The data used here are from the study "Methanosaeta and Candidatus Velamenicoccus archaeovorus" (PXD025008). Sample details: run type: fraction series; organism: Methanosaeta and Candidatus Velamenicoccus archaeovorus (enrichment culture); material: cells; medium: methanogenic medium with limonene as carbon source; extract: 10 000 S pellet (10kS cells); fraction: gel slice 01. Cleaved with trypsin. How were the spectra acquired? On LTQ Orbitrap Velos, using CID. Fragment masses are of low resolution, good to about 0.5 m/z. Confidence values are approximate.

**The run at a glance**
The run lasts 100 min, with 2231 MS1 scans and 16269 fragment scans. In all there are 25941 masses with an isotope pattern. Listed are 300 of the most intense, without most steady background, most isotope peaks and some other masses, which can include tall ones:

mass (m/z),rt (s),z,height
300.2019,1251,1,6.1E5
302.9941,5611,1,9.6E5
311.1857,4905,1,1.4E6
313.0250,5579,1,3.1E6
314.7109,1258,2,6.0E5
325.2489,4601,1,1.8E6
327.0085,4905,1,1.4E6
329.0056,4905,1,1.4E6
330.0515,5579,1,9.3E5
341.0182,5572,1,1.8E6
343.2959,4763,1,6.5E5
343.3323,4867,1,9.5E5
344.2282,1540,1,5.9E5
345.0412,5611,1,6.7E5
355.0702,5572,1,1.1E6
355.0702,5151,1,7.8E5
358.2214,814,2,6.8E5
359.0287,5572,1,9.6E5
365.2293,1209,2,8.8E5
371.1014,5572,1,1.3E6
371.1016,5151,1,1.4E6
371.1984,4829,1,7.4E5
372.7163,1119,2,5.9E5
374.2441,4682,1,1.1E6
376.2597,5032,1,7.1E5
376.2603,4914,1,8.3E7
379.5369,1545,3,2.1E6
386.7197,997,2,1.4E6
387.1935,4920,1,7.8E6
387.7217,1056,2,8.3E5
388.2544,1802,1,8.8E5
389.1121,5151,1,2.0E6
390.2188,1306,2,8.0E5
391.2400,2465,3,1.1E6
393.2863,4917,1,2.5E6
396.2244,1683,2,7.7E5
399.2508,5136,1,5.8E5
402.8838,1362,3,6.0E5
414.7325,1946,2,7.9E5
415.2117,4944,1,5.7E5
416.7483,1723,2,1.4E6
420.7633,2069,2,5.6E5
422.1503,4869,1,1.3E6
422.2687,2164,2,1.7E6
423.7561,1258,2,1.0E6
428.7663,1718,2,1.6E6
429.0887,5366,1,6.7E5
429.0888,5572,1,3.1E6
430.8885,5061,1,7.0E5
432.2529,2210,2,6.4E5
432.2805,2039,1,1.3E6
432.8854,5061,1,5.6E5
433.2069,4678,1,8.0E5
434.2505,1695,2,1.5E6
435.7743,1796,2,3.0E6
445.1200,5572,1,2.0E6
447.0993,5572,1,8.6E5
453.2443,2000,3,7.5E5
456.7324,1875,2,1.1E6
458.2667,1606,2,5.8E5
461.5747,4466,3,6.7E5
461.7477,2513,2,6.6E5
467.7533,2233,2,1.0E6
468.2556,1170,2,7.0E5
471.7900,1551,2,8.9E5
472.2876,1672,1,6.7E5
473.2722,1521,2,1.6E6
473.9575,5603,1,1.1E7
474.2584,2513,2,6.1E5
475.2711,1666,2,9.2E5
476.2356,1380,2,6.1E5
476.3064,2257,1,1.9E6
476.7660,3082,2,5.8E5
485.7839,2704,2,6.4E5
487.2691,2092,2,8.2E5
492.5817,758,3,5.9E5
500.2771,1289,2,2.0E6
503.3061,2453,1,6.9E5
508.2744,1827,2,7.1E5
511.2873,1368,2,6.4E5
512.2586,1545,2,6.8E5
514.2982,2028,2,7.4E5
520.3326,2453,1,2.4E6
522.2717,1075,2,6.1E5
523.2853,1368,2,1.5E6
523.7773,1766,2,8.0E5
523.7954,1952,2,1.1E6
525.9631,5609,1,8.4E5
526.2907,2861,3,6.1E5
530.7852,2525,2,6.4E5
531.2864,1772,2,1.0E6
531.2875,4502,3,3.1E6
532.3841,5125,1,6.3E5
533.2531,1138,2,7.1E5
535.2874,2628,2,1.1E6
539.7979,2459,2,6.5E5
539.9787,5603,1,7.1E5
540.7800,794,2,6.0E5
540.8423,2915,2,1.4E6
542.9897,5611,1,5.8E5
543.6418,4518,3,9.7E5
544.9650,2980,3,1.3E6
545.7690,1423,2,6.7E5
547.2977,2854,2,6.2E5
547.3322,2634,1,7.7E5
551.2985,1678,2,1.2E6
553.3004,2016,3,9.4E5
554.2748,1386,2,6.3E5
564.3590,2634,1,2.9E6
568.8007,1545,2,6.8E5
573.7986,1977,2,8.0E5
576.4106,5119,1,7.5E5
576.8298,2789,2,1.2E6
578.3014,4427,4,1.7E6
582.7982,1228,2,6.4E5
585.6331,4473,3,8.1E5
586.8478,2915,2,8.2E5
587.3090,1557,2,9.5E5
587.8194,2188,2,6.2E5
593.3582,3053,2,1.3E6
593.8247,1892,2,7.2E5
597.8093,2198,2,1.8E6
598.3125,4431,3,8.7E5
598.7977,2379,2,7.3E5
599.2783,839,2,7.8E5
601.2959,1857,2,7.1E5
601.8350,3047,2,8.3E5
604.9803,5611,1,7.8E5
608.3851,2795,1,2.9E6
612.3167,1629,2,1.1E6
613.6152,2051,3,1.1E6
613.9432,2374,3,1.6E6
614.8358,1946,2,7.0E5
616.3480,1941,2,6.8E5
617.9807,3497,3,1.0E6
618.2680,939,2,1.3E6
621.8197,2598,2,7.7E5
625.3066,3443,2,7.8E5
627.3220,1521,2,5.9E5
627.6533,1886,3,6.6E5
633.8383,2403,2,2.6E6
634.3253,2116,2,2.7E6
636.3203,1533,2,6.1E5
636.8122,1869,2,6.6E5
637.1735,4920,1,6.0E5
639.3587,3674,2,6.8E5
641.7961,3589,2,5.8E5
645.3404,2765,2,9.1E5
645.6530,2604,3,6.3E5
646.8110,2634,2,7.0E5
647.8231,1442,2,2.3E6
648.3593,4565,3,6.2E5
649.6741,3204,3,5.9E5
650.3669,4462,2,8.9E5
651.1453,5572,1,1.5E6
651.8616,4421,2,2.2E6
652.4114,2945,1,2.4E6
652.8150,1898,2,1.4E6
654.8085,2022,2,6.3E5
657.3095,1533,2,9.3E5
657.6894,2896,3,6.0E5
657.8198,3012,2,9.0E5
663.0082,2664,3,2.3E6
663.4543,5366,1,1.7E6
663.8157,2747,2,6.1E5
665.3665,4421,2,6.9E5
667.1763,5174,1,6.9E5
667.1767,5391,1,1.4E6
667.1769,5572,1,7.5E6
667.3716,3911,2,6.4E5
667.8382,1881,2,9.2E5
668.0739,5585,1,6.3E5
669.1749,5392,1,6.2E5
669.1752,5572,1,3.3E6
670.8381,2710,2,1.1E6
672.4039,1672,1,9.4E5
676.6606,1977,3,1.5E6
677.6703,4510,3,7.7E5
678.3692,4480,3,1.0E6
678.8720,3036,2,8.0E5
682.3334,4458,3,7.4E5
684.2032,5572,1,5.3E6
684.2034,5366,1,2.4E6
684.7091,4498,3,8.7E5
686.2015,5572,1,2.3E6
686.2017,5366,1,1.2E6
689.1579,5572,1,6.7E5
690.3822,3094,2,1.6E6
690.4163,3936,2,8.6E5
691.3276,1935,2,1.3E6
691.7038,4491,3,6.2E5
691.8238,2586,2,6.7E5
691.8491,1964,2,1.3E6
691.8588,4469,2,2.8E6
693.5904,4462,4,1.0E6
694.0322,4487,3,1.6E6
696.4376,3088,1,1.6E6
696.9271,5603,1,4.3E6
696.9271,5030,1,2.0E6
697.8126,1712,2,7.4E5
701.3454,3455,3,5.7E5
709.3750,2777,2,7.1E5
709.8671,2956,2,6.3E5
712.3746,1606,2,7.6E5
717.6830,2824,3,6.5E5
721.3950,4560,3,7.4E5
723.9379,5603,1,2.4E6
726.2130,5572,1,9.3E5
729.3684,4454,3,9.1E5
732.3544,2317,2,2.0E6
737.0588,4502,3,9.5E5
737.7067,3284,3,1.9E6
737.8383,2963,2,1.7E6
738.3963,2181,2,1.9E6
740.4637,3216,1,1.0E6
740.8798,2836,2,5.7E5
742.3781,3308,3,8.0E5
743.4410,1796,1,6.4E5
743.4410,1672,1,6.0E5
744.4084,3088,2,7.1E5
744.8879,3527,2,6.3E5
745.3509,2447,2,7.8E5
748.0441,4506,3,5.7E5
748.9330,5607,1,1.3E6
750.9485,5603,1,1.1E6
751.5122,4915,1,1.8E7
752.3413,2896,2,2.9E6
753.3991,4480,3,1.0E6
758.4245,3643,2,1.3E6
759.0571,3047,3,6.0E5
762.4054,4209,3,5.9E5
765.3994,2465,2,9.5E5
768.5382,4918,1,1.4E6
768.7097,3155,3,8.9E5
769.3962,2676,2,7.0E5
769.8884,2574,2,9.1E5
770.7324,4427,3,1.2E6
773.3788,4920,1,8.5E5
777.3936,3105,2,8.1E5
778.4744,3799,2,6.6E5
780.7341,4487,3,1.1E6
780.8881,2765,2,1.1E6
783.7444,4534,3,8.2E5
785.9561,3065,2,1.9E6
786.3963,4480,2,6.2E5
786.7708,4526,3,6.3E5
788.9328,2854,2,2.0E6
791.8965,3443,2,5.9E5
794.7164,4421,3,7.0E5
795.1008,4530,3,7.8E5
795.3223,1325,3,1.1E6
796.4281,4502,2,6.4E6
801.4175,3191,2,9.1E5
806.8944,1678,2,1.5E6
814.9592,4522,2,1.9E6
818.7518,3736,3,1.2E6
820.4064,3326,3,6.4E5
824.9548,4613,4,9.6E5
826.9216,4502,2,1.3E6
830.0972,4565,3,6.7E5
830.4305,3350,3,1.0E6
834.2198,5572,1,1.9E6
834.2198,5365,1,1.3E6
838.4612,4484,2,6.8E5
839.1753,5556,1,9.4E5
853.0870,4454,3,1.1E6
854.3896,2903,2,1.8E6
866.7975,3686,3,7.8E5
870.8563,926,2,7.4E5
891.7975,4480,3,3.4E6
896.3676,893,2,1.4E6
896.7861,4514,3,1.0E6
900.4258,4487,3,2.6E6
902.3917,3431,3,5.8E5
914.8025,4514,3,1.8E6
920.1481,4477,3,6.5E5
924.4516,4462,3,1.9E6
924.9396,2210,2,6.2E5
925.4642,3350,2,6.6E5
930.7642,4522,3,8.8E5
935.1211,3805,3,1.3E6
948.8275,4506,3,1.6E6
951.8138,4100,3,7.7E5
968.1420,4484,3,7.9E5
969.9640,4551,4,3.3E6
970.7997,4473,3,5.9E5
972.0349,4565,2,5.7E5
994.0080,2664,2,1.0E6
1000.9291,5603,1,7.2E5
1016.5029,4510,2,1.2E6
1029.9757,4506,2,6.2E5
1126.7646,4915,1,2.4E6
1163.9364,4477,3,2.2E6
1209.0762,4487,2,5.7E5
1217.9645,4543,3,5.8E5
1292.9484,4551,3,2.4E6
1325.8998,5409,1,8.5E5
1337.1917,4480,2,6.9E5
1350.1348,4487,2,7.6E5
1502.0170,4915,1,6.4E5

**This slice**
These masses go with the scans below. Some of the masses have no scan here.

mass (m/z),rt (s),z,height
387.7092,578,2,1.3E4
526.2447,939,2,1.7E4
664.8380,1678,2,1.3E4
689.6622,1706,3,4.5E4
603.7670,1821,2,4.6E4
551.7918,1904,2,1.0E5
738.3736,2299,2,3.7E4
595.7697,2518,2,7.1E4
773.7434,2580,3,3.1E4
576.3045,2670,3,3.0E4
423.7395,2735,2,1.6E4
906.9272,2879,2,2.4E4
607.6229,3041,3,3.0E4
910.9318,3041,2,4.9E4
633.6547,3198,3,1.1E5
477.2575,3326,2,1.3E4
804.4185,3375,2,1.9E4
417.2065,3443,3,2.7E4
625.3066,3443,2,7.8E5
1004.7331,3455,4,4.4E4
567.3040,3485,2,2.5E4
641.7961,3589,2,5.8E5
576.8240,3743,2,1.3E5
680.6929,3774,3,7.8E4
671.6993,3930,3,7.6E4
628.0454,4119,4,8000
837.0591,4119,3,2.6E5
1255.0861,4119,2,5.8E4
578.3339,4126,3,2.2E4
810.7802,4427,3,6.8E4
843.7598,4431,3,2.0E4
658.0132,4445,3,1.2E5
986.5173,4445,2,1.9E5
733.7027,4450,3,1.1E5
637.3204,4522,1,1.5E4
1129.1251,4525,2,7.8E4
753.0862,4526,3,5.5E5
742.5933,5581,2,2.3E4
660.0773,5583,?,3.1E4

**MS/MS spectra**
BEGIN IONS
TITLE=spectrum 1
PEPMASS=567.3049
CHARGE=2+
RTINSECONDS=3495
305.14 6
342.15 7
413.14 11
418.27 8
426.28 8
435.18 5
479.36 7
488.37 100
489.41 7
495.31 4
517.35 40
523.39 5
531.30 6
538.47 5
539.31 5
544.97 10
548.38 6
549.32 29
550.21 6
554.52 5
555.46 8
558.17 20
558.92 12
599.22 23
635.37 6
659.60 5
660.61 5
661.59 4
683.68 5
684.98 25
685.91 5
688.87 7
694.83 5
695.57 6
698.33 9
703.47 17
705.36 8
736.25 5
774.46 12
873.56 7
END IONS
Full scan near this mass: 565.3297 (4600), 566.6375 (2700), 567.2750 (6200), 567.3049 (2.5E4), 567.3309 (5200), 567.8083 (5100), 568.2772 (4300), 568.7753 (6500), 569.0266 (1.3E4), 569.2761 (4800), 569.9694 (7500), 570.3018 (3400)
Interpreted peaks:
y3	305.14
y4	418.27
y5	517.35
y6	703.47
y7	774.46
y8	873.56
b3-18	342.15
b4-18	413.14
b5-18	599.22
b6-18	698.33
p-18(2+)	558.17
Interpretation: EMVAWVLSAK
Confidence in the match: 0.99

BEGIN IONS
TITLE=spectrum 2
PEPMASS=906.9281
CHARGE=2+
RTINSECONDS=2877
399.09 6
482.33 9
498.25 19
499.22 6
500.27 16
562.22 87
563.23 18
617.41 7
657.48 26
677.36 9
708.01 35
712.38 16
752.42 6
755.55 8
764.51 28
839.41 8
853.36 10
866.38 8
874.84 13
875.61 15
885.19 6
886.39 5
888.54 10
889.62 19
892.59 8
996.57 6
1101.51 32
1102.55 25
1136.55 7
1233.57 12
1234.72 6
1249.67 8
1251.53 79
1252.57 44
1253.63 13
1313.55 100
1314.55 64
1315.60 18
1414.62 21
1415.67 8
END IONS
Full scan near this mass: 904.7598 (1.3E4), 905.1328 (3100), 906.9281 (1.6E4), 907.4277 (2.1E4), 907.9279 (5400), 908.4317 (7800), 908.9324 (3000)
Interpreted peaks:
y5	562.22
y6	677.36
y10	1101.51
y12	1313.55
y12(2+)	657.48
y13	1414.62
y13(2+)	708.01
y14(2+)	764.51
b3	399.09
b4	500.27
b6	712.38
b10	1136.55
b11	1251.53
y14-18(2+)	755.55
b4-18	482.33
b8-18	892.59
b11-18	1233.57
y5 isotope	563.23
y10 isotope	1102.55
b11-18 isotope	1234.72
b11 isotope	1252.57
y12 isotope	1314.55
y13 isotope	1415.67
Interpretation: WVLTPDPTPEDPGNM[+15.9949]K
Confidence in the match: 0.90

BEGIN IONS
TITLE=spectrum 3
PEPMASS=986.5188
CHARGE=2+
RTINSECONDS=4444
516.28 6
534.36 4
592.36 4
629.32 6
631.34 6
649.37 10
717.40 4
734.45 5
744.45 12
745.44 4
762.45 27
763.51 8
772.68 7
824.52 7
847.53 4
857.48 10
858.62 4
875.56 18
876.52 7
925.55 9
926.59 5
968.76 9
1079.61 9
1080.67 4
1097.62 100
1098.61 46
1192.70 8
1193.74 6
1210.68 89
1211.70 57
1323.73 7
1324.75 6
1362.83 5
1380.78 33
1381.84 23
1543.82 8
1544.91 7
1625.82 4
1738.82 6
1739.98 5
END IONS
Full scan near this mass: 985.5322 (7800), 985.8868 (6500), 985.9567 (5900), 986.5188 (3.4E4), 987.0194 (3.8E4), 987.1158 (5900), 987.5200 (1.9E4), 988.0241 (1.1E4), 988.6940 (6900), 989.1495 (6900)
Interpreted peaks:
y7	824.52
y8	925.55
y10	1097.62
y11	1210.68
y12	1323.73
y13	1380.78
y14	1543.82
y14(2+)	772.68
b5	592.36
b6	649.37
b7	762.45
b8	875.56
b15	1625.82
b16	1738.82
y10-18	1079.61
y11-18	1192.70
y13-18	1362.83
b6-18	631.34
b7-18	744.45
b8-18	857.48
a7	734.45
a8	847.53
b7 isotope	763.51
b8-18 isotope	858.62
b8 isotope	876.52
y8 isotope	926.59
y10-18 isotope	1080.67
y10 isotope	1098.61
y11 isotope	1211.70
y12 isotope	1324.75
y13 isotope	1381.84
y14 isotope	1544.91
b16 isotope	1739.98
Interpretation: IDSLYGIIN[+0.9840]GTSNYLLSK
Confidence in the match: 0.90

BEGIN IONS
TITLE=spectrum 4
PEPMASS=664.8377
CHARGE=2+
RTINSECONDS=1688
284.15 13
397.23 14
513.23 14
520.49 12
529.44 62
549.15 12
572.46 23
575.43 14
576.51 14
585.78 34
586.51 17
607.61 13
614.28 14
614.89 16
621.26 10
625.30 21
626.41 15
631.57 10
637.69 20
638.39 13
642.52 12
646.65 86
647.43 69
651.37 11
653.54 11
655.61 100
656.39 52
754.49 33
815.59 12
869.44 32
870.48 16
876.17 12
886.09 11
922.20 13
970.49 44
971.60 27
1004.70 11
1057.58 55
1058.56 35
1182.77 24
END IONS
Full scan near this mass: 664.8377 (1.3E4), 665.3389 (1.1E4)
Interpreted peaks:
y2	284.15
y3	397.23
y5	625.30
y6	754.49
y7	869.44
y8	970.49
y9	1057.58
y9(2+)	529.44
y10(2+)	585.78
y11(2+)	614.28
b6	575.43
b11	1182.77
y9-18(2+)	520.49
p-18(2+)	655.61
y7 isotope	870.48
y8 isotope	971.60
y9 isotope	1058.56
Interpretation: TGLSTDEEVLHK
Confidence in the match: 0.99

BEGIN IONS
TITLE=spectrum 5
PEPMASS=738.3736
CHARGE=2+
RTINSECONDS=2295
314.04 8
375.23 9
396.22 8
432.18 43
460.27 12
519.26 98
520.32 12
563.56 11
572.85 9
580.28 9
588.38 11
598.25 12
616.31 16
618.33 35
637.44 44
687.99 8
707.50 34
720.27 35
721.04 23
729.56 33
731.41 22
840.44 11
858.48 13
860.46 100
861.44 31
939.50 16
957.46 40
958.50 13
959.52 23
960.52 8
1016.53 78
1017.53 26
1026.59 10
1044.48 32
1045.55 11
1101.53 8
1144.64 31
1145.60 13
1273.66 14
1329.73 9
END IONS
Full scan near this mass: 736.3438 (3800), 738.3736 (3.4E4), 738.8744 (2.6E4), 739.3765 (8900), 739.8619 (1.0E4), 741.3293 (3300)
Interpreted peaks:
y3	375.23
y4	432.18
y5	519.26
y6	618.33
y7	731.41
y8	860.46
y9	959.52
y10	1016.53
y11	1144.64
y11(2+)	572.85
y12	1273.66
y12(2+)	637.44
y13(2+)	687.99
b4	460.27
b6	616.31
b8	858.48
b9	957.46
b10	1044.48
b11	1101.53
b13	1329.73
b3-18	314.04
b6-18	598.25
b8-18	840.44
b9-18	939.50
b10-18	1026.59
a6	588.38
p-18(2+)	729.56
y5 isotope	520.32
y8 isotope	861.44
b9 isotope	958.50
y9 isotope	960.52
y10 isotope	1017.53
b10 isotope	1045.55
y11 isotope	1145.60
Interpretation: TTEQGVELVSGPMK
Confidence in the match: 0.99

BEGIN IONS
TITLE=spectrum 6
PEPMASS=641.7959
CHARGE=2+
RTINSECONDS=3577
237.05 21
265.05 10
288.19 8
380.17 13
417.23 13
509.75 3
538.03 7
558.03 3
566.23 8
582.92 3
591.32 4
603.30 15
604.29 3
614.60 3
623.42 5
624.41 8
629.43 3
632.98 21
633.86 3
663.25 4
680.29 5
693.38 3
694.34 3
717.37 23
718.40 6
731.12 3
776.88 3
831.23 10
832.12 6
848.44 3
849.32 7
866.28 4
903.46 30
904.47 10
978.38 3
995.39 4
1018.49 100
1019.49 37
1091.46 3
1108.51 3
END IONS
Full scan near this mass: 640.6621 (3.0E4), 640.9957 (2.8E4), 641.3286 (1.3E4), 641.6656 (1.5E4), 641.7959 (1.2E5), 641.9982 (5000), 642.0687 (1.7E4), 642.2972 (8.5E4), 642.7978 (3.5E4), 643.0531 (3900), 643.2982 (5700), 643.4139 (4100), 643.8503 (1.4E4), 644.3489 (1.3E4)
Interpreted peaks:
y2	288.19
y3	417.23
y4	603.30
y5	717.37
y6	903.46
y7	1018.49
y7(2+)	509.75
y8(2+)	591.32
b2	265.05
b3	380.17
b4	566.23
b5	680.29
b6	866.28
b7	995.39
b8	1108.51
b5-17	663.25
b6-18	848.44
b6-17	849.32
b7-17	978.38
b8-17	1091.46
a2	237.05
p-18(2+)	632.98
y4 isotope	604.29
y5 isotope	718.40
y6 isotope	904.47
y7 isotope	1019.49
Interpretation: TYDWNWELR
Confidence in the match: 0.99

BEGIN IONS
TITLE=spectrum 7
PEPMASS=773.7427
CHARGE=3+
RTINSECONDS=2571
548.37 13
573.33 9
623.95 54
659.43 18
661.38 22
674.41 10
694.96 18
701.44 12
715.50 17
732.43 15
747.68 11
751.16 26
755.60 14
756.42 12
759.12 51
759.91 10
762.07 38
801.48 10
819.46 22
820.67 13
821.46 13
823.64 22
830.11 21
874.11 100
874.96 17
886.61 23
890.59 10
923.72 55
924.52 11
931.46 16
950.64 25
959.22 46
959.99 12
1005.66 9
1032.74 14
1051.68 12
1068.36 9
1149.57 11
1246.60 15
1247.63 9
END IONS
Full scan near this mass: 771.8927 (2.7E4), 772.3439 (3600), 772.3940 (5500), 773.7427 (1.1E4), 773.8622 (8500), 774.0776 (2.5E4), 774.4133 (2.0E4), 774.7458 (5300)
Interpreted peaks:
y5	548.37
y6	661.38
y7	732.43
y8	819.46
y9	890.59
y10	1005.66
y12	1149.57
y15(2+)	694.96
y16(2+)	759.12
b7	701.44
b9	931.46
b15(2+)	715.50
b18(2+)	830.11
b19(2+)	886.61
b20(2+)	950.64
b22(2+)	1051.68
Interpretation: KLAAFAVTEPAAGSDASAIQTTAK
Confidence in the match: 0.99

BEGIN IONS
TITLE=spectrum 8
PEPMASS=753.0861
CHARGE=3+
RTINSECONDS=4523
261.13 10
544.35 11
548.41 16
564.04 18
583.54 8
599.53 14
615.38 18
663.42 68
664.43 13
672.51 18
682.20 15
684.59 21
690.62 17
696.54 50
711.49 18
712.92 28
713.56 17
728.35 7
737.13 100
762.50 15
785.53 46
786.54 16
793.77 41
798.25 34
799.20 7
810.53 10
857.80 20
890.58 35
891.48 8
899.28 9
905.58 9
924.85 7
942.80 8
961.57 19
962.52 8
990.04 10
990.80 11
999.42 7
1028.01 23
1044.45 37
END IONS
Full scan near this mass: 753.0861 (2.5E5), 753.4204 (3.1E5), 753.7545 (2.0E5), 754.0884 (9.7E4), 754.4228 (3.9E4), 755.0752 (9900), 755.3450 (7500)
Interpreted peaks:
y3	261.13
y6	548.41
y7	663.42
y8	762.50
y9	890.58
y10	961.57
y15(2+)	737.13
y16(2+)	793.77
y17(2+)	857.80
y20(2+)	1044.45
b5	544.35
b6	672.51
b7	785.53
b13(2+)	684.59
b15(2+)	798.25
b17(2+)	899.28
b18(2+)	942.80
b19(2+)	999.42
b20(2+)	1028.01
b11-18(2+)	583.54
y7 isotope	664.43
b7 isotope	786.54
y9 isotope	891.48
y10 isotope	962.52
Interpretation: GIPYIQIPTSLLAQVDSSIGGK
Confidence in the match: 0.90

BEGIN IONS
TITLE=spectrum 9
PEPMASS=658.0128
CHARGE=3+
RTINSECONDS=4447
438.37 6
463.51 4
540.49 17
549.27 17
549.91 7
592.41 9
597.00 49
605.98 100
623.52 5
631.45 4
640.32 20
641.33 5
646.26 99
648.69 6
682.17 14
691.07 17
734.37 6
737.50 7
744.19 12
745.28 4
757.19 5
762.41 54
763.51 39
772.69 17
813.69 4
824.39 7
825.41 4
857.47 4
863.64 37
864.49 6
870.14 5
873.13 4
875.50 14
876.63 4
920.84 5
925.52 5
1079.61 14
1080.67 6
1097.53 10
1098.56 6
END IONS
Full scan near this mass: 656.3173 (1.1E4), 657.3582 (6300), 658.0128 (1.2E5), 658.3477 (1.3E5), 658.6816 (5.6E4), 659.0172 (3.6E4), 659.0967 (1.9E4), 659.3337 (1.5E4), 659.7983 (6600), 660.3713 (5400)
The same neutral mass as scan 3, at another charge and at about the same time. The peaks in common include scan 3's b5, b7, b8, y7, y8, y10 and y14(2+).
Interpreted peaks:
y5	623.52
y6	737.50
y7	824.39
y8	925.52
y10	1097.53
y10(2+)	549.27
y11(2+)	605.98
y13(2+)	691.07
y14(2+)	772.69
b5	592.41
b7	762.41
b8	875.50
b16(2+)	870.14
y10-18(2+)	540.49
y11-18(2+)	597.00
y16-18(2+)	863.64
b8-18	857.47
a7	734.37
y7 isotope	825.41
b8 isotope	876.63
y10 isotope	1098.56
Interpretation: IDSLYGIIN[+0.9840]GTSNYLLSK
Confidence in the match: 0.85

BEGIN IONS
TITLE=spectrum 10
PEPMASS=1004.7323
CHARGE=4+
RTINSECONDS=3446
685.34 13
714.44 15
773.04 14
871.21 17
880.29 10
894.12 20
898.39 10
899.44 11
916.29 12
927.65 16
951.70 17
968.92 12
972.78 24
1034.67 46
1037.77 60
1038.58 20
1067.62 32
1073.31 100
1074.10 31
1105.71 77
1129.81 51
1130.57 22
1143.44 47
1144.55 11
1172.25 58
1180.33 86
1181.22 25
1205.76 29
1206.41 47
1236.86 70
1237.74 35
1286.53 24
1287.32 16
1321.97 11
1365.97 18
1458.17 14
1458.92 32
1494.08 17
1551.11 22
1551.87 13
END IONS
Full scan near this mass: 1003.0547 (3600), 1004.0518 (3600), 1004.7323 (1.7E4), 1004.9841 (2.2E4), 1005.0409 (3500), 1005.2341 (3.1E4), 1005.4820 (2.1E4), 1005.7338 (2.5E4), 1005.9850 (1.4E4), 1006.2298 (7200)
Interpreted peaks:
y15(2+)	894.12
y16(2+)	951.70
y18(2+)	1037.77
y19(2+)	1073.31
y21(2+)	1180.33
y22(2+)	1236.86
y23(2+)	1286.53
y24(2+)	1321.97
y27(2+)	1458.17
y28(2+)	1494.08
y29(2+)	1551.11
y30(3+)	1067.62
y33(3+)	1172.25
y34(3+)	1205.76
b10	916.29
b17(2+)	773.04
b19(2+)	880.29
b8-18	685.34
b10-18	898.39
b10-17	899.44
b19-18(2+)	871.21
b20-18(2+)	927.65
y20(2+) or y9	1129.81
Interpretation: GSAGETSINVNAGESAVITIAATDTNNNVDKDYHPDQVK
Confidence in the match: 0.90

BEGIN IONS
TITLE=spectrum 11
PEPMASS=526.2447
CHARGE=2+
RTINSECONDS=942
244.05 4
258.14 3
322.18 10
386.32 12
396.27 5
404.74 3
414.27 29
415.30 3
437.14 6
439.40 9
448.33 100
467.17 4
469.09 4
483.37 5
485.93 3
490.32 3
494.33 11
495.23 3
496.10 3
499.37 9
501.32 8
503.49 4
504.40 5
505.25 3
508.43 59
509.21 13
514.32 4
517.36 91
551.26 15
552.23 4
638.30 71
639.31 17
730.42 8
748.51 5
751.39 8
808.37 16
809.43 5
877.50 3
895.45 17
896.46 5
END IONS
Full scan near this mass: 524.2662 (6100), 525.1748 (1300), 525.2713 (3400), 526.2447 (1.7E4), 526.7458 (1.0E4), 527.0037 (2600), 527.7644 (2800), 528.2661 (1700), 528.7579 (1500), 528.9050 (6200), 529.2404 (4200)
Interpreted peaks:
y2	322.18
y3	437.14
y4	551.26
y5	638.30
y6	751.39
y7	808.37
y7(2+)	404.74
y8	895.45
y8(2+)	448.33
b3	244.05
b5	414.27
b6	501.32
b8	730.42
y8-18(2+)	439.40
b5-18	396.27
b6-18	483.37
a5	386.32
p-18(2+)	517.36
b5 isotope	415.30
y4 isotope	552.23
y5 isotope	639.31
y7 isotope	809.43
y8 isotope	896.46
Interpretation: GVSGLSNDM[+15.9949]R
Confidence in the match: 0.99

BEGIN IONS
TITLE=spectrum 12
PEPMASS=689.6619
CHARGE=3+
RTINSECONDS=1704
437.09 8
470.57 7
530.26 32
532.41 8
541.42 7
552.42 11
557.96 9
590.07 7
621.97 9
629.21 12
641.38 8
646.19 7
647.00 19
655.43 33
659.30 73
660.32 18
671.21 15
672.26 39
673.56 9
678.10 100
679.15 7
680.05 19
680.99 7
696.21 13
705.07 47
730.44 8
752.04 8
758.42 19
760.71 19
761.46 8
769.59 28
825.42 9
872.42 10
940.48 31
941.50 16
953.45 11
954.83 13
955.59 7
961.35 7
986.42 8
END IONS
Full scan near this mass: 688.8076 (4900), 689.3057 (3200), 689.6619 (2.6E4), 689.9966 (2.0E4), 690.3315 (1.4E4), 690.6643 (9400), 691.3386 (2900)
Interpreted peaks:
y5	530.26
y6	659.30
y7	758.42
y8	872.42
y9	986.42
y10(2+)	557.96
y11(2+)	621.97
y12(2+)	678.10
y17(2+)	954.83
b8	825.42
b9	953.45
b10(2+)	541.42
b12(2+)	655.43
b13(2+)	705.07
b14(2+)	769.59
y6-18	641.38
b10-18(2+)	532.41
y6 isotope	660.32
Interpretation: GTTDLHSIQQNNVEGPNDK
Confidence in the match: 0.99

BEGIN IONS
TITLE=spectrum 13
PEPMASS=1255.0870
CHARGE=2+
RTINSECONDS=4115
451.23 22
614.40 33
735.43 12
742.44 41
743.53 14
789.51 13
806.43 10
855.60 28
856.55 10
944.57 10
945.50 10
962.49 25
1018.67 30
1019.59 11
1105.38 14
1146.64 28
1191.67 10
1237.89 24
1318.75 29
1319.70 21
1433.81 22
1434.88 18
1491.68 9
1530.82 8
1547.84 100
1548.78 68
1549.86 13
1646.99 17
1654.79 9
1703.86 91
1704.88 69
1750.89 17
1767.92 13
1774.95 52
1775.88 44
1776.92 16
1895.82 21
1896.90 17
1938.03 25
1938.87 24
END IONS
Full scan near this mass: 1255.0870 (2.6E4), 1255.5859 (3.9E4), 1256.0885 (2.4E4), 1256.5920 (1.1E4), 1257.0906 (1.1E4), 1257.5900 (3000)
Interpreted peaks:
y3	451.23
y4	614.40
y5	742.44
y6	855.60
y7	1018.67
y8	1146.64
y10	1318.75
y11	1433.81
y12	1547.84
y13	1646.99
y14	1703.86
y15	1774.95
y16	1938.03
y19(2+)	1105.38
b7	735.43
b8	806.43
b10	962.49
b12	1191.67
b15	1491.68
b16	1654.79
b17	1767.92
b18	1895.82
y12-17	1530.82
b8-17	789.51
b10-18	944.57
b10-17	945.50
b17-17	1750.89
y5 isotope	743.53
y6 isotope	856.55
y7 isotope	1019.59
y10 isotope	1319.70
y11 isotope	1434.88
y12 isotope	1548.78
y14 isotope	1704.88
y15 isotope	1775.88
b18 isotope	1896.90
y16 isotope	1938.87
Interpretation: NADLSAYAGVNDGDQYLQYYIR
Confidence in the match: 0.99

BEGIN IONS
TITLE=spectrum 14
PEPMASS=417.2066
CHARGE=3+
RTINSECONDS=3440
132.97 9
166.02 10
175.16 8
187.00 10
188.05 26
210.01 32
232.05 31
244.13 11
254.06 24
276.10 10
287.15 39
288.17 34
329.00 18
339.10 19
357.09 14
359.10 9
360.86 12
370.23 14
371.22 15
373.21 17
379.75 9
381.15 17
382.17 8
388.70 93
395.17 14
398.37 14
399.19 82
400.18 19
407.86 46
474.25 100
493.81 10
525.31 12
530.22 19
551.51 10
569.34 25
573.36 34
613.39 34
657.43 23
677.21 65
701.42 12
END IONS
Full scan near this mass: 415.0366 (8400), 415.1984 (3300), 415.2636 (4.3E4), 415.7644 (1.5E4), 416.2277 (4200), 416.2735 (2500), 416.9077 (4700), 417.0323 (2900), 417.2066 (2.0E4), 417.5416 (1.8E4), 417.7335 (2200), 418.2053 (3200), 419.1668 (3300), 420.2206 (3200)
Interpreted peaks:
y1	175.16
y2	288.17
y4	474.25
y5	573.36
y5(2+)	287.15
y6(2+)	360.86
b2	187.00
b5	530.22
b6	677.21
b6(2+)	339.10
b7(2+)	388.70
b7-18(2+)	379.75
y3-18 or b4-18	399.19
Interpretation: DADDIFVGEIR
Confidence in the match: 0.99

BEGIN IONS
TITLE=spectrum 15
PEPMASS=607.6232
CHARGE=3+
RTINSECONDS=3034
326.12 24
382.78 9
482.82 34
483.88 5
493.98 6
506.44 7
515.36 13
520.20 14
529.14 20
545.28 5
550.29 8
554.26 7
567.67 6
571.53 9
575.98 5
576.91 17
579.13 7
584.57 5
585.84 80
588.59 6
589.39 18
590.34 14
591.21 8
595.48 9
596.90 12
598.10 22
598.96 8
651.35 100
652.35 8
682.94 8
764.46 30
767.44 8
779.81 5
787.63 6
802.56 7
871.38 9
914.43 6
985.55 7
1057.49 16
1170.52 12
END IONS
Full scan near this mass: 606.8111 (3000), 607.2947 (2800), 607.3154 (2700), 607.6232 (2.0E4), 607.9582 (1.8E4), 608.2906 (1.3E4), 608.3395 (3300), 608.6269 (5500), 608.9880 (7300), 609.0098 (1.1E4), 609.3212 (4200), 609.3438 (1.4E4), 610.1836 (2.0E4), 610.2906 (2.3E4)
Interpreted peaks:
y4	554.26
y5	651.35
y5(2+)	326.12
y6	764.46
y6(2+)	382.78
y10(2+)	596.90
b10	871.38
b11	1057.49
b11(2+)	529.14
b12	1170.52
b12(2+)	585.84
b11-18(2+)	520.20
b12-18(2+)	576.91
y12(2+) or b14-18(2+)	682.94
y5 isotope	652.35
Interpretation: EAGAQTAGQGWLPDYTR
Confidence in the match: 0.90

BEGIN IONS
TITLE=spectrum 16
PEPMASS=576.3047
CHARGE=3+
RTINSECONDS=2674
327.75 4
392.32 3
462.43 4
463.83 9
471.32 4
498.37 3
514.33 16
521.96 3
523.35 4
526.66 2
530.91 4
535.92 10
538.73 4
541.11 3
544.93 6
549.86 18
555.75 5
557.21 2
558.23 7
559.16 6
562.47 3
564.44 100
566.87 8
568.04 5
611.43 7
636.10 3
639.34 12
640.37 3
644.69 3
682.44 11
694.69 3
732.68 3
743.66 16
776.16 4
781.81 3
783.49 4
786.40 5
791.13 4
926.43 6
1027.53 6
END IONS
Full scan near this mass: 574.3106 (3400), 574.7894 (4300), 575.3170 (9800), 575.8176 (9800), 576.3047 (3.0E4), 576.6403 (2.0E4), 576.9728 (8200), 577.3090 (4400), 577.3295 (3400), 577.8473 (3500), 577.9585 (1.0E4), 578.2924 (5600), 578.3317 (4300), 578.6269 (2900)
Interpreted peaks:
y5	639.34
y6	786.40
y9(2+)	523.35
b4	498.37
b5	611.43
b6	682.44
b7	783.49
b7(2+)	392.32
b9(2+)	471.32
b10(2+)	544.93
b14(2+)	791.13
y8-18	926.43
y8-18(2+)	463.83
y9-18	1027.53
y9-18(2+)	514.33
y10-18(2+)	549.86
b10-18(2+)	535.92
y5 isotope	640.37
Interpretation: VREILATGTFAEYEK
Confidence in the match: 0.99

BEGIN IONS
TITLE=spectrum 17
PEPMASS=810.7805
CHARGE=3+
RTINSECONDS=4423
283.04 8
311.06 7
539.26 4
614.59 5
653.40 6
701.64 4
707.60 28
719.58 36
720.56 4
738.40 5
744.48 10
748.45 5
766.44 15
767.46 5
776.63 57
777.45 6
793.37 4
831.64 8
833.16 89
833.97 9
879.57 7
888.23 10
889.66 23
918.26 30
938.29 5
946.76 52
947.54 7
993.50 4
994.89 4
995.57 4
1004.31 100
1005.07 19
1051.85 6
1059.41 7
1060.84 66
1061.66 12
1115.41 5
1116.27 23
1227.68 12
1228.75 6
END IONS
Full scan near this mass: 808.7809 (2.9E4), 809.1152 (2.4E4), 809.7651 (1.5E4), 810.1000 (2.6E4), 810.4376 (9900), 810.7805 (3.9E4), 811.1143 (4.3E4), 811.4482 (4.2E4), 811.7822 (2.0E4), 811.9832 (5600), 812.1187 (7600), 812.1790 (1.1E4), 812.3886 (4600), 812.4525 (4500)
Interpreted peaks:
y12	1227.68
y12(2+)	614.59
y14(2+)	719.58
y15(2+)	776.63
y16(2+)	833.16
y17(2+)	889.66
y18(2+)	918.26
y19(2+)	946.76
y20(2+)	1004.31
y21(2+)	1060.84
y21(3+)	707.60
b2	311.06
b4	539.26
b6	653.40
b7	766.44
b8	879.57
b9	993.50
y21-18(2+)	1051.85
b7-18	748.45
a7	738.40
b7 isotope	767.46
y12 isotope	1228.75
Interpretation: FYIDGGIINPLPTDVLVEAGAKK
Confidence in the match: 0.90

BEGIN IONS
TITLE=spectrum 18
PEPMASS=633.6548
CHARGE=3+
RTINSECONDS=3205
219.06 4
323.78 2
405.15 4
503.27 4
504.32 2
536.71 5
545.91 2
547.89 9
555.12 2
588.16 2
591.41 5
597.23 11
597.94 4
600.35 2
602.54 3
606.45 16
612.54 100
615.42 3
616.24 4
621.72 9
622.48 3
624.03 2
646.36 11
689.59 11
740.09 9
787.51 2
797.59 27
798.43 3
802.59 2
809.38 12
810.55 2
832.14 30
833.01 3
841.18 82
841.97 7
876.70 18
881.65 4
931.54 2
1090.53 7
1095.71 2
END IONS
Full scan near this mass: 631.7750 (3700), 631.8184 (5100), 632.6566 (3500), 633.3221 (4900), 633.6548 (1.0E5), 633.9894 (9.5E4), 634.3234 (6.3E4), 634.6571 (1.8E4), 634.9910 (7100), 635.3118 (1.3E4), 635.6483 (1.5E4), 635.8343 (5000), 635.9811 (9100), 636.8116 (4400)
Interpreted peaks:
y4	503.27
y5	602.54
y7	802.59
y8	931.54
y9(2+)	547.89
y10(2+)	597.23
y12(2+)	689.59
y13(2+)	740.09
y14(2+)	797.59
y15(2+)	841.18
y16(2+)	876.70
b2	219.06
y11-18(2+)	624.03
y15-18(2+)	832.14
Interpretation: M[+15.9949]ASDTLAVYEEAVSIKR
Confidence in the match: 0.99

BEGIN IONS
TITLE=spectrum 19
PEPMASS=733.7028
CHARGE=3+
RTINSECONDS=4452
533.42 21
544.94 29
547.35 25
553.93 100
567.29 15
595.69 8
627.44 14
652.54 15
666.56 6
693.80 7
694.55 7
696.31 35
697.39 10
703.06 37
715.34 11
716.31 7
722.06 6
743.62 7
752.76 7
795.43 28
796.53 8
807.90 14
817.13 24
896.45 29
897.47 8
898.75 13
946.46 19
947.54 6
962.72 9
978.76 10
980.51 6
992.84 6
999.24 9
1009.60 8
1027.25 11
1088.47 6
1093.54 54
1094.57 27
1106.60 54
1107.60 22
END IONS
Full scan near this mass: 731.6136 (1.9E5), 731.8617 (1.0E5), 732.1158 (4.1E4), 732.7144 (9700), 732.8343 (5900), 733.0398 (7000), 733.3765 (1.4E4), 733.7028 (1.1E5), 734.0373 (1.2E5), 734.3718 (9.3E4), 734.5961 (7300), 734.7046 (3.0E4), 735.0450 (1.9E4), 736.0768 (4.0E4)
Interpreted peaks:
y4	567.29
y5	696.31
y6	795.43
y7	896.45
y8	1009.60
y9	1106.60
y9(2+)	553.93
y10(2+)	627.44
b8	946.46
b9	1093.54
b9(2+)	547.35
b10(2+)	595.69
b11(2+)	652.54
b12(2+)	703.06
b14(2+)	817.13
b15(2+)	898.75
b16(2+)	962.72
b17(2+)	1027.25
y9-18(2+)	544.94
b14-18(2+)	807.90
y5 isotope	697.39
y6 isotope	796.53
y7 isotope	897.47
b8 isotope	947.54
b9 isotope	1094.57
y9 isotope	1107.60
Interpretation: DIREGIDFFPLTVEYQEK
Confidence in the match: 0.99

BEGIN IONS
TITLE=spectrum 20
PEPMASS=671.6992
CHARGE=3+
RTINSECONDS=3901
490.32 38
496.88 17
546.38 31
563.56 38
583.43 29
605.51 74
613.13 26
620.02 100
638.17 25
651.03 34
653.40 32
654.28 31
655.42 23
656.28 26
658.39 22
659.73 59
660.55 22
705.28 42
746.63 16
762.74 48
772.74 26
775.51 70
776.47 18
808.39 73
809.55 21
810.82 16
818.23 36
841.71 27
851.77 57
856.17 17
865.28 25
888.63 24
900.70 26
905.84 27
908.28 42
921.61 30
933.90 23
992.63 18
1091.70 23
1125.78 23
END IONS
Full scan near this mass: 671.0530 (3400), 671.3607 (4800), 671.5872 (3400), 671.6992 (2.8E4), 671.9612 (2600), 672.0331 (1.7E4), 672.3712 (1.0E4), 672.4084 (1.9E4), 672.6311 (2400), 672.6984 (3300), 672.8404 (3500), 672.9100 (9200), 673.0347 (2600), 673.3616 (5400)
Interpreted peaks:
y5	490.32
y6	605.51
y8	775.51
y9	888.63
y15(2+)	772.74
y16(2+)	808.39
y17(2+)	851.77
y18(2+)	908.28
y19(3+)	638.17
b6	583.43
b11	1125.78
b11(2+)	563.56
b12(2+)	620.02
b14(2+)	705.28
b15(2+)	762.74
b17(2+)	841.71
b18(2+)	905.84
b19(2+)	933.90
y7-18	658.39
y8 isotope	776.47
Interpretation: TPLSAIKEGVEIVADGTQGK
Confidence in the match: 0.99

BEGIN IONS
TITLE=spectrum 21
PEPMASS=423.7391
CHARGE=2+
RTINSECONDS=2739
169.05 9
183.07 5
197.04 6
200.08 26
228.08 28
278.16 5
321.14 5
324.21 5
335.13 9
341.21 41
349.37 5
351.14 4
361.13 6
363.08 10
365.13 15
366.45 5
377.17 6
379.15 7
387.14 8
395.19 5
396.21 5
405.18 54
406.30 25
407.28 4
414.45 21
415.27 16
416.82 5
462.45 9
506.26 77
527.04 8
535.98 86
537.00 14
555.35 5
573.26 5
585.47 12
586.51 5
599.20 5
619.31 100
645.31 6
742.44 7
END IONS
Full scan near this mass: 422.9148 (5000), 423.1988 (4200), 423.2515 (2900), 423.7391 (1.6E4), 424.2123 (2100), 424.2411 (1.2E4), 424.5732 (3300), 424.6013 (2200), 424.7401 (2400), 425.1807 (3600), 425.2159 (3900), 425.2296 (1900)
Interpreted peaks:
y4	506.26
y5	619.31
b2	228.08
b3	341.21
b5	585.47
b3-17	324.21
a2	200.08
b5 isotope	586.51
Interpretation: NLIPFDK
Confidence in the match: 0.75

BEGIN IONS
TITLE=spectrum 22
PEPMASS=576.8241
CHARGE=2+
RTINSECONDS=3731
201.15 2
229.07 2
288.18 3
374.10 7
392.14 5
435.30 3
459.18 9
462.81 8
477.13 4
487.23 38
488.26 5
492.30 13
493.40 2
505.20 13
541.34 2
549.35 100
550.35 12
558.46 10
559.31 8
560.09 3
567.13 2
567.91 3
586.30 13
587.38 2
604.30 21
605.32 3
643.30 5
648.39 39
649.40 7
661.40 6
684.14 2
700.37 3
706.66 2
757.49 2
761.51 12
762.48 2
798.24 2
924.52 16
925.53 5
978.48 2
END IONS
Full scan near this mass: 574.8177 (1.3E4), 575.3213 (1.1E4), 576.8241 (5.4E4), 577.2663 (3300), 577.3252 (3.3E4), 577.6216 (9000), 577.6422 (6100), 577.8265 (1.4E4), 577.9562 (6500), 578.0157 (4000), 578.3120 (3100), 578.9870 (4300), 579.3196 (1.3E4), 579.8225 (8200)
Interpreted peaks:
y2	288.18
y3	435.30
y4	492.30
y5	549.35
y6	648.39
y7	761.51
y8	924.52
y8(2+)	462.81
b2	229.07
b3	392.14
b4	505.20
b5	604.30
b6	661.40
b9	978.48
b3-18	374.10
b4-18	487.23
b5-18	586.30
b6-18	643.30
b7-18	700.37
a2	201.15
p-18(2+)	567.91
y4 isotope	493.40
y5 isotope	550.35
b5-18 isotope	587.38
b5 isotope	605.32
y6 isotope	649.40
y7 isotope	762.48
y8 isotope	925.53
Interpretation: EVYLVGGFLR
Confidence in the match: 0.99

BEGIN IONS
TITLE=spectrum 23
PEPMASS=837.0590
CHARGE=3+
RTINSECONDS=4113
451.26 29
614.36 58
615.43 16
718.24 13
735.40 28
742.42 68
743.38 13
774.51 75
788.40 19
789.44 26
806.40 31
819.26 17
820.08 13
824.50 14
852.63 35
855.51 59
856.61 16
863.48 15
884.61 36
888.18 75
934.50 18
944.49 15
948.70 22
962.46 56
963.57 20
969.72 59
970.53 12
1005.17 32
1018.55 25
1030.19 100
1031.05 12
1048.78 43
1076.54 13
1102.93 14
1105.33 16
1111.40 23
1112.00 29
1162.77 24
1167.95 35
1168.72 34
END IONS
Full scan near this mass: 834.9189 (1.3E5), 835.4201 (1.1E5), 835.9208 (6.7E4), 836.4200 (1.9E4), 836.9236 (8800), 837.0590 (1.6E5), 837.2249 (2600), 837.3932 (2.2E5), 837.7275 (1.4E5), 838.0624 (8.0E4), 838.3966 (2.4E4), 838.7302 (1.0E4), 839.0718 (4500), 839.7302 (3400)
The same neutral mass as scan 13, at another charge and at about the same time. The peaks in common include that scan's b8, b10, y3, y4, y5, y6, y7 and y19(2+).
Interpreted peaks:
y3	451.26
y4	614.36
y5	742.42
y6	855.51
y7	1018.55
y12(2+)	774.51
y14(2+)	852.63
y15(2+)	888.18
y16(2+)	969.72
y17(2+)	1005.17
y18(2+)	1048.78
y19(2+)	1105.33
y20(2+)	1162.77
b7	735.40
b8	806.40
b9	863.48
b10	962.46
b11	1076.54
b17(2+)	884.61
b18(2+)	948.70
b19(2+)	1030.19
b20(2+)	1111.40
b21(2+)	1167.95
b7-17	718.24
b8-18	788.40
b8-17	789.44
b10-18	944.49
a10	934.50
y4 isotope	615.43
y5 isotope	743.38
y6 isotope	856.61
b10 isotope	963.57
Interpretation: NADLSAYAGVNDGDQYLQYYIR
Confidence in the match: 0.99

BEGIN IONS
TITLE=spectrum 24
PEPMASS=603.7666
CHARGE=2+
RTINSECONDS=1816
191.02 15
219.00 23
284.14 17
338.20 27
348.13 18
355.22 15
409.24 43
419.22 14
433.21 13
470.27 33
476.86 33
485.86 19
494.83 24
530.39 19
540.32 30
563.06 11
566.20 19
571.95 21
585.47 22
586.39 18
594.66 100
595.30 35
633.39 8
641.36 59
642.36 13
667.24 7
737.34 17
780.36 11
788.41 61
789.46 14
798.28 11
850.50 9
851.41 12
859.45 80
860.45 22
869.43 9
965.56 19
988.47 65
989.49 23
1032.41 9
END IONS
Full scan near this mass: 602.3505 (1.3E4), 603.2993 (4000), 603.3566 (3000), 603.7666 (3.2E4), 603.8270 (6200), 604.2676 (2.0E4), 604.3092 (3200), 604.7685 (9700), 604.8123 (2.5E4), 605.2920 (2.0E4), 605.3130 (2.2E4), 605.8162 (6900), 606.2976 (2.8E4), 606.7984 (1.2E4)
Interpreted peaks:
y2	338.20
y3	409.24
y4	540.32
y5	641.36
y6	788.41
y7	859.45
y8	988.47
y8(2+)	494.83
y9(2+)	530.39
b2	219.00
b3	348.13
b4	419.22
b5	566.20
b6	667.24
b7	798.28
b8	869.43
b9	1032.41
y8-18(2+)	485.86
b7-18	780.36
b8-18	851.41
a2	191.02
p-18(2+)	594.66
y5 isotope	642.36
y6 isotope	789.46
y7 isotope	860.45
y8 isotope	989.49
Interpretation: FAEAM[+15.9949]TMAYR
Confidence in the match: 0.99

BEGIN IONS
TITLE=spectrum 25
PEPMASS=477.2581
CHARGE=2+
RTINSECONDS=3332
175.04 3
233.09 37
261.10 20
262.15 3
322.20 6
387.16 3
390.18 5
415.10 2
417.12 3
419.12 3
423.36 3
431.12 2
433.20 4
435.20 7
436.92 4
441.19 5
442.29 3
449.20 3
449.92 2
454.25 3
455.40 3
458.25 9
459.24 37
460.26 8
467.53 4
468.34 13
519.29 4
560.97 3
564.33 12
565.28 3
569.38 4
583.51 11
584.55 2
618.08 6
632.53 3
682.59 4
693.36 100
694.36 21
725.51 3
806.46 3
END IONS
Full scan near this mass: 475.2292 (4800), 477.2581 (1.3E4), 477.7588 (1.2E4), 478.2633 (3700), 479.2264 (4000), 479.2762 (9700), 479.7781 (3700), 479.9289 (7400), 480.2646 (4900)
Interpreted peaks:
y1	175.04
y2	322.20
y3	435.20
y4	564.33
y5	693.36
y6	806.46
b2	261.10
b3	390.18
b4	519.29
a2	233.09
p-18(2+)	468.34
y4 isotope	565.28
y5 isotope	694.36
Interpretation: FIEEIFR
Confidence in the match: 0.99

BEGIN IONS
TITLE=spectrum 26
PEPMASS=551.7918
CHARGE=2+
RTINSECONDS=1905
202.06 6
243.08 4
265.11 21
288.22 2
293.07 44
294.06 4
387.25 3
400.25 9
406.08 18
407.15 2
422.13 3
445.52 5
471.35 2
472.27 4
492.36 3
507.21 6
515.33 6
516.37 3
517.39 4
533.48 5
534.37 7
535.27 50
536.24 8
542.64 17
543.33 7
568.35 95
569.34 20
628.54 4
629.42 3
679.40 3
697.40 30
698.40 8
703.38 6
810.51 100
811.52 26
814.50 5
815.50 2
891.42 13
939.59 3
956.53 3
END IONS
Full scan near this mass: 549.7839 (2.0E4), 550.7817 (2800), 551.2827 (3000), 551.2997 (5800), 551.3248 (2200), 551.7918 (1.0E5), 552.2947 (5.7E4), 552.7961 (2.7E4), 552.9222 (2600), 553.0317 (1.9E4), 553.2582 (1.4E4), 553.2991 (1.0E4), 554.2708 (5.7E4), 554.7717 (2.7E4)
Interpreted peaks:
y4	400.25
y5	471.35
y6	568.35
y7	697.40
y8	810.51
y9	939.59
b2	293.07
b4	535.27
b6	703.38
b9	956.53
y7-18	679.40
a2	265.11
a4	507.21
b3 or y8(2+)	406.08
p-18(2+)	542.64
b4 isotope	536.24
y6 isotope	569.34
y7 isotope	698.40
y8 isotope	811.52
Interpretation: YELEPAPGVK
Confidence in the match: 0.99

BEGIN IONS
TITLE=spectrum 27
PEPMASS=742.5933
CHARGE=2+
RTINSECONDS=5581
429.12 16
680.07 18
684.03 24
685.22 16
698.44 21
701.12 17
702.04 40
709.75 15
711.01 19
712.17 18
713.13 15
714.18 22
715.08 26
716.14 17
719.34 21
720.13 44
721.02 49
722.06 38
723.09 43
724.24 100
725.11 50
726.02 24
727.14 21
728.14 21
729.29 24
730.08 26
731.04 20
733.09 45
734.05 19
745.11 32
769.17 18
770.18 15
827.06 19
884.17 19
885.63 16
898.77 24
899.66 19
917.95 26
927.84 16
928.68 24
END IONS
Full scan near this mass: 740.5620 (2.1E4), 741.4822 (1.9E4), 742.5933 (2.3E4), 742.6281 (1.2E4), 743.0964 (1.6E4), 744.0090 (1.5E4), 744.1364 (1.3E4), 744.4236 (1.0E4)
Interpreted peaks: none made
Interpretation: no peptide assigned

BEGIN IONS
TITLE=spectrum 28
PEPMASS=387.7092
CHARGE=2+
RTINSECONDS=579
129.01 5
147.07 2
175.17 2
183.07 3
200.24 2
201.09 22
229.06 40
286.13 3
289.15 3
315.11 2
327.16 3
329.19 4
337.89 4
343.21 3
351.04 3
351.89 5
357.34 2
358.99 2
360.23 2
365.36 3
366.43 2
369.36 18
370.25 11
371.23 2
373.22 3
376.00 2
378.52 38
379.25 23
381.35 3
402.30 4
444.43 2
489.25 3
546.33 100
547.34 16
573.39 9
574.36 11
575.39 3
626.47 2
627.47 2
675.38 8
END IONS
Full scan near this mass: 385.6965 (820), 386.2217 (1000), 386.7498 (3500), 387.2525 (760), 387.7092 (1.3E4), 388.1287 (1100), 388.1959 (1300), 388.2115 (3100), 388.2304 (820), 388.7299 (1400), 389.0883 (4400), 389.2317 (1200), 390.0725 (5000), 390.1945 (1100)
Interpreted peaks:
y1	175.17
y2	289.15
y3	402.30
y4	489.25
y5	546.33
y6	675.38
b2	229.06
b3	286.13
b4	373.22
a2	201.09
p-18(2+)	378.52
y5 isotope	547.34
Interpretation: VEGSINR
Confidence in the match: 0.98

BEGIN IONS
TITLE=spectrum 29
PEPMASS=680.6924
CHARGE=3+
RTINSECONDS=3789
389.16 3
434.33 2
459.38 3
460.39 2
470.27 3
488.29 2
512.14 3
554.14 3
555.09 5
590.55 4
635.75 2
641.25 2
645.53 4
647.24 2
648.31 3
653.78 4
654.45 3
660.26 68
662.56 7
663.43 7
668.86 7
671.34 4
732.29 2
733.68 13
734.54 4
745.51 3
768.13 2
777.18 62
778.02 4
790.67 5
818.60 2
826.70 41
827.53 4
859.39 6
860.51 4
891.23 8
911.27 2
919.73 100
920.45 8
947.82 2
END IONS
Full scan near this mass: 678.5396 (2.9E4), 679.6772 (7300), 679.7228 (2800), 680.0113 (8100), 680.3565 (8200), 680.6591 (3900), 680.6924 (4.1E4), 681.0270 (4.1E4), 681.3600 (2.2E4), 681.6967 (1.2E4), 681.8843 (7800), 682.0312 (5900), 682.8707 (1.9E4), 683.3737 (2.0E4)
Interpreted peaks:
y13(2+)	733.68
y14(2+)	777.18
y15(2+)	826.70
y17(2+)	919.73
b4	389.16
b5	488.29
a7	660.26
Interpretation: TTGEVSLPINASFDKVFSK
Confidence in the match: 0.90

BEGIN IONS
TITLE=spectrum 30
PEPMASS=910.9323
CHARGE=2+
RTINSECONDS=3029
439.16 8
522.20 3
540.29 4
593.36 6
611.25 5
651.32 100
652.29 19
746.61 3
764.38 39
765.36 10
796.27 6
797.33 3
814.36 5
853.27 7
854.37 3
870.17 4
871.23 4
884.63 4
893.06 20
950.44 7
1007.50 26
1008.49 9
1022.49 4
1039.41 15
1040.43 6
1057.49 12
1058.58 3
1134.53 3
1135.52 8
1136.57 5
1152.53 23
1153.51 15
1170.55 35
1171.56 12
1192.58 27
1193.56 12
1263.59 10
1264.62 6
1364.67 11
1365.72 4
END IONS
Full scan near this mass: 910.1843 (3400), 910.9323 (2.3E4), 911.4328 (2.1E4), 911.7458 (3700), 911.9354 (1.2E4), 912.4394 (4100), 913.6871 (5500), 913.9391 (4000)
Same neutral mass as scan 15, at another charge and at about the same time. The peaks in common include that scan's b11, b12, y5 and y6.
Interpreted peaks:
y5	651.32
y6	764.38
y7	950.44
y8	1007.50
y9	1135.52
y10	1192.58
y11	1263.59
y12	1364.67
b9	814.36
b11	1057.49
b12	1170.55
b6-18	540.29
b7-18	611.25
b9-18	796.27
b10-18	853.27
b11-18	1039.41
b12-18	1152.53
b5-18 or y3	439.16
y5 isotope	652.29
y6 isotope	765.36
y8 isotope	1008.49
b11 isotope	1058.58
y9 isotope	1136.57
b12 isotope	1171.56
y10 isotope	1193.56
y11 isotope	1264.62
Interpretation: EAGAQTAGQGWLPDYTR
Confidence in the match: 0.99

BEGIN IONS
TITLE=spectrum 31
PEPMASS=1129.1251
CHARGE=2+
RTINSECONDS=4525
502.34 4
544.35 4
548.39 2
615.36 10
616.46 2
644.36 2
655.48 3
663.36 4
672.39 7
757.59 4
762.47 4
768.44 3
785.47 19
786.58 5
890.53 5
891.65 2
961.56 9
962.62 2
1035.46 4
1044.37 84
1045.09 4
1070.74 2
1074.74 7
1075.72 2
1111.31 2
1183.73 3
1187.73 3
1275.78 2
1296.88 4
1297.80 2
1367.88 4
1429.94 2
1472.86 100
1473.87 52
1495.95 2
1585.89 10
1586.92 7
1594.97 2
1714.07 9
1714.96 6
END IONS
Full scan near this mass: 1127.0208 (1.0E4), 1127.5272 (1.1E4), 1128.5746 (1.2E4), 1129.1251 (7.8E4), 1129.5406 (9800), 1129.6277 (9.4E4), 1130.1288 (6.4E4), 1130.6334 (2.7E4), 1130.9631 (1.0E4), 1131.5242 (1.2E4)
The same neutral mass as scan 8, in a different charge state and at about the same time. Shared peaks include that scan's b6, b7, y6, y7, y8, y9, y10 and y20(2+).
Interpreted peaks:
y6	548.39
y7	663.36
y8	762.47
y9	890.53
y10	961.56
y11	1074.74
y12	1187.73
y15	1472.86
y16	1585.89
y17	1714.07
y20(2+)	1044.37
b5	544.35
b6	672.39
b7	785.47
b10	1070.74
b11	1183.73
b12	1296.88
b13	1367.88
b14	1495.95
b15	1594.97
b6-17	655.48
b7-17	768.44
a7	757.59
b7 isotope	786.58
y9 isotope	891.65
y10 isotope	962.62
y11 isotope	1075.72
b12 isotope	1297.80
y15 isotope	1473.87
y16 isotope	1586.92
y17 isotope	1714.96
Interpretation: GIPYIQIPTSLLAQVDSSIGGK
Confidence in the match: 0.99

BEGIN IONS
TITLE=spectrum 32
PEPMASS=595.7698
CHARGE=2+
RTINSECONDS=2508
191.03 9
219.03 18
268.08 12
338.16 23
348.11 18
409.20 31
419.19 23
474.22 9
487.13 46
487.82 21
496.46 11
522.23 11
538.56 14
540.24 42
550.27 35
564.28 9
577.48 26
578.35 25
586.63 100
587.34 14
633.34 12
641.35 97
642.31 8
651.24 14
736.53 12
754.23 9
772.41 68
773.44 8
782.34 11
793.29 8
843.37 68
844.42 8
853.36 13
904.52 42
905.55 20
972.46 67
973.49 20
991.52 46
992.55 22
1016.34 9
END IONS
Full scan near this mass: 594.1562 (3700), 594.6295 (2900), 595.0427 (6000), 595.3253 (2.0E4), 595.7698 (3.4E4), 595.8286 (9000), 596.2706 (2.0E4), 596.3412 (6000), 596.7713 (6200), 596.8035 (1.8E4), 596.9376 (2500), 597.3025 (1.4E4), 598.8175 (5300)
Compared with scan 24, this peptide measures about 15.99 Da lighter. Recurring here: that scan's b2, b3, b4, y2, y3, y4 and y5. Shifted by that mass: scan 24's b5 to 550.27, b6 to 651.24, b7 to 782.34, b8 to 853.36, b9 to 1016.34.
Interpreted peaks:
y2	338.16
y3	409.20
y4	540.24
y5	641.35
y6	772.41
y7	843.37
y8	972.46
y8(2+)	487.13
b2	219.03
b3	348.11
b4	419.19
b5	550.27
b6	651.24
b7	782.34
b8	853.36
b9	1016.34
b6-18	633.34
a2	191.03
y6-18 or a7	754.23
p-18(2+)	586.63
y5 isotope	642.31
y6 isotope	773.44
y7 isotope	844.42
y8 isotope	973.49
Interpretation: FAEAMTMAYR
Confidence in the match: 0.99

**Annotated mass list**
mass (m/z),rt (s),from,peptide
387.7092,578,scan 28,VEGSINR
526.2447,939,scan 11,GVSGLSNDM[+15.9949]R
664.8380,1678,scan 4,TGLSTDEEVLHK
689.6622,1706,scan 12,GTTDLHSIQQNNVEGPNDK
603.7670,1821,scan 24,FAEAM[+15.9949]TMAYR
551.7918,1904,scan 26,YELEPAPGVK
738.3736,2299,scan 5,TTEQGVELVSGPMK
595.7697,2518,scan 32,FAEAMTMAYR
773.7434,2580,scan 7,KLAAFAVTEPAAGSDASAIQTTAK
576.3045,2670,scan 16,VREILATGTFAEYEK
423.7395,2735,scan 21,NLIPFDK (uncertain)
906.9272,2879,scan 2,WVLTPDPTPEDPGNM[+15.9949]K
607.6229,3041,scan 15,EAGAQTAGQGWLPDYTR
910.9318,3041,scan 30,EAGAQTAGQGWLPDYTR
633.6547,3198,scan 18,M[+15.9949]ASDTLAVYEEAVSIKR
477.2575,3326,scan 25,FIEEIFR
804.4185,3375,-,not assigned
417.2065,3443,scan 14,DADDIFVGEIR
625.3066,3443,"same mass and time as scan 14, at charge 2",DADDIFVGEIR
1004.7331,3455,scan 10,GSAGETSINVNAGESAVITIAATDTNNNVDKDYHPDQVK
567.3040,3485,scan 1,EMVAWVLSAK
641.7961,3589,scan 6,TYDWNWELR
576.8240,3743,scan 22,EVYLVGGFLR
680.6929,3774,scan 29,TTGEVSLPINASFDKVFSK
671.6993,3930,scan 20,TPLSAIKEGVEIVADGTQGK
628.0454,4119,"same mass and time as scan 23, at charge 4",NADLSAYAGVNDGDQYLQYYIR
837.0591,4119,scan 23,NADLSAYAGVNDGDQYLQYYIR
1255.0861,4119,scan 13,NADLSAYAGVNDGDQYLQYYIR
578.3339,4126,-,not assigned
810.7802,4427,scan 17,FYIDGGIINPLPTDVLVEAGAKK
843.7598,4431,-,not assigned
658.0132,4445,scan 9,IDSLYGIIN[+0.9840]GTSNYLLSK
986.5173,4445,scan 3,IDSLYGIIN[+0.9840]GTSNYLLSK
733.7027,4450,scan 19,DIREGIDFFPLTVEYQEK
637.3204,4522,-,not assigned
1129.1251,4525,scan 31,GIPYIQIPTSLLAQVDSSIGGK
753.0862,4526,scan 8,GIPYIQIPTSLLAQVDSSIGGK
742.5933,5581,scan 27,not assigned
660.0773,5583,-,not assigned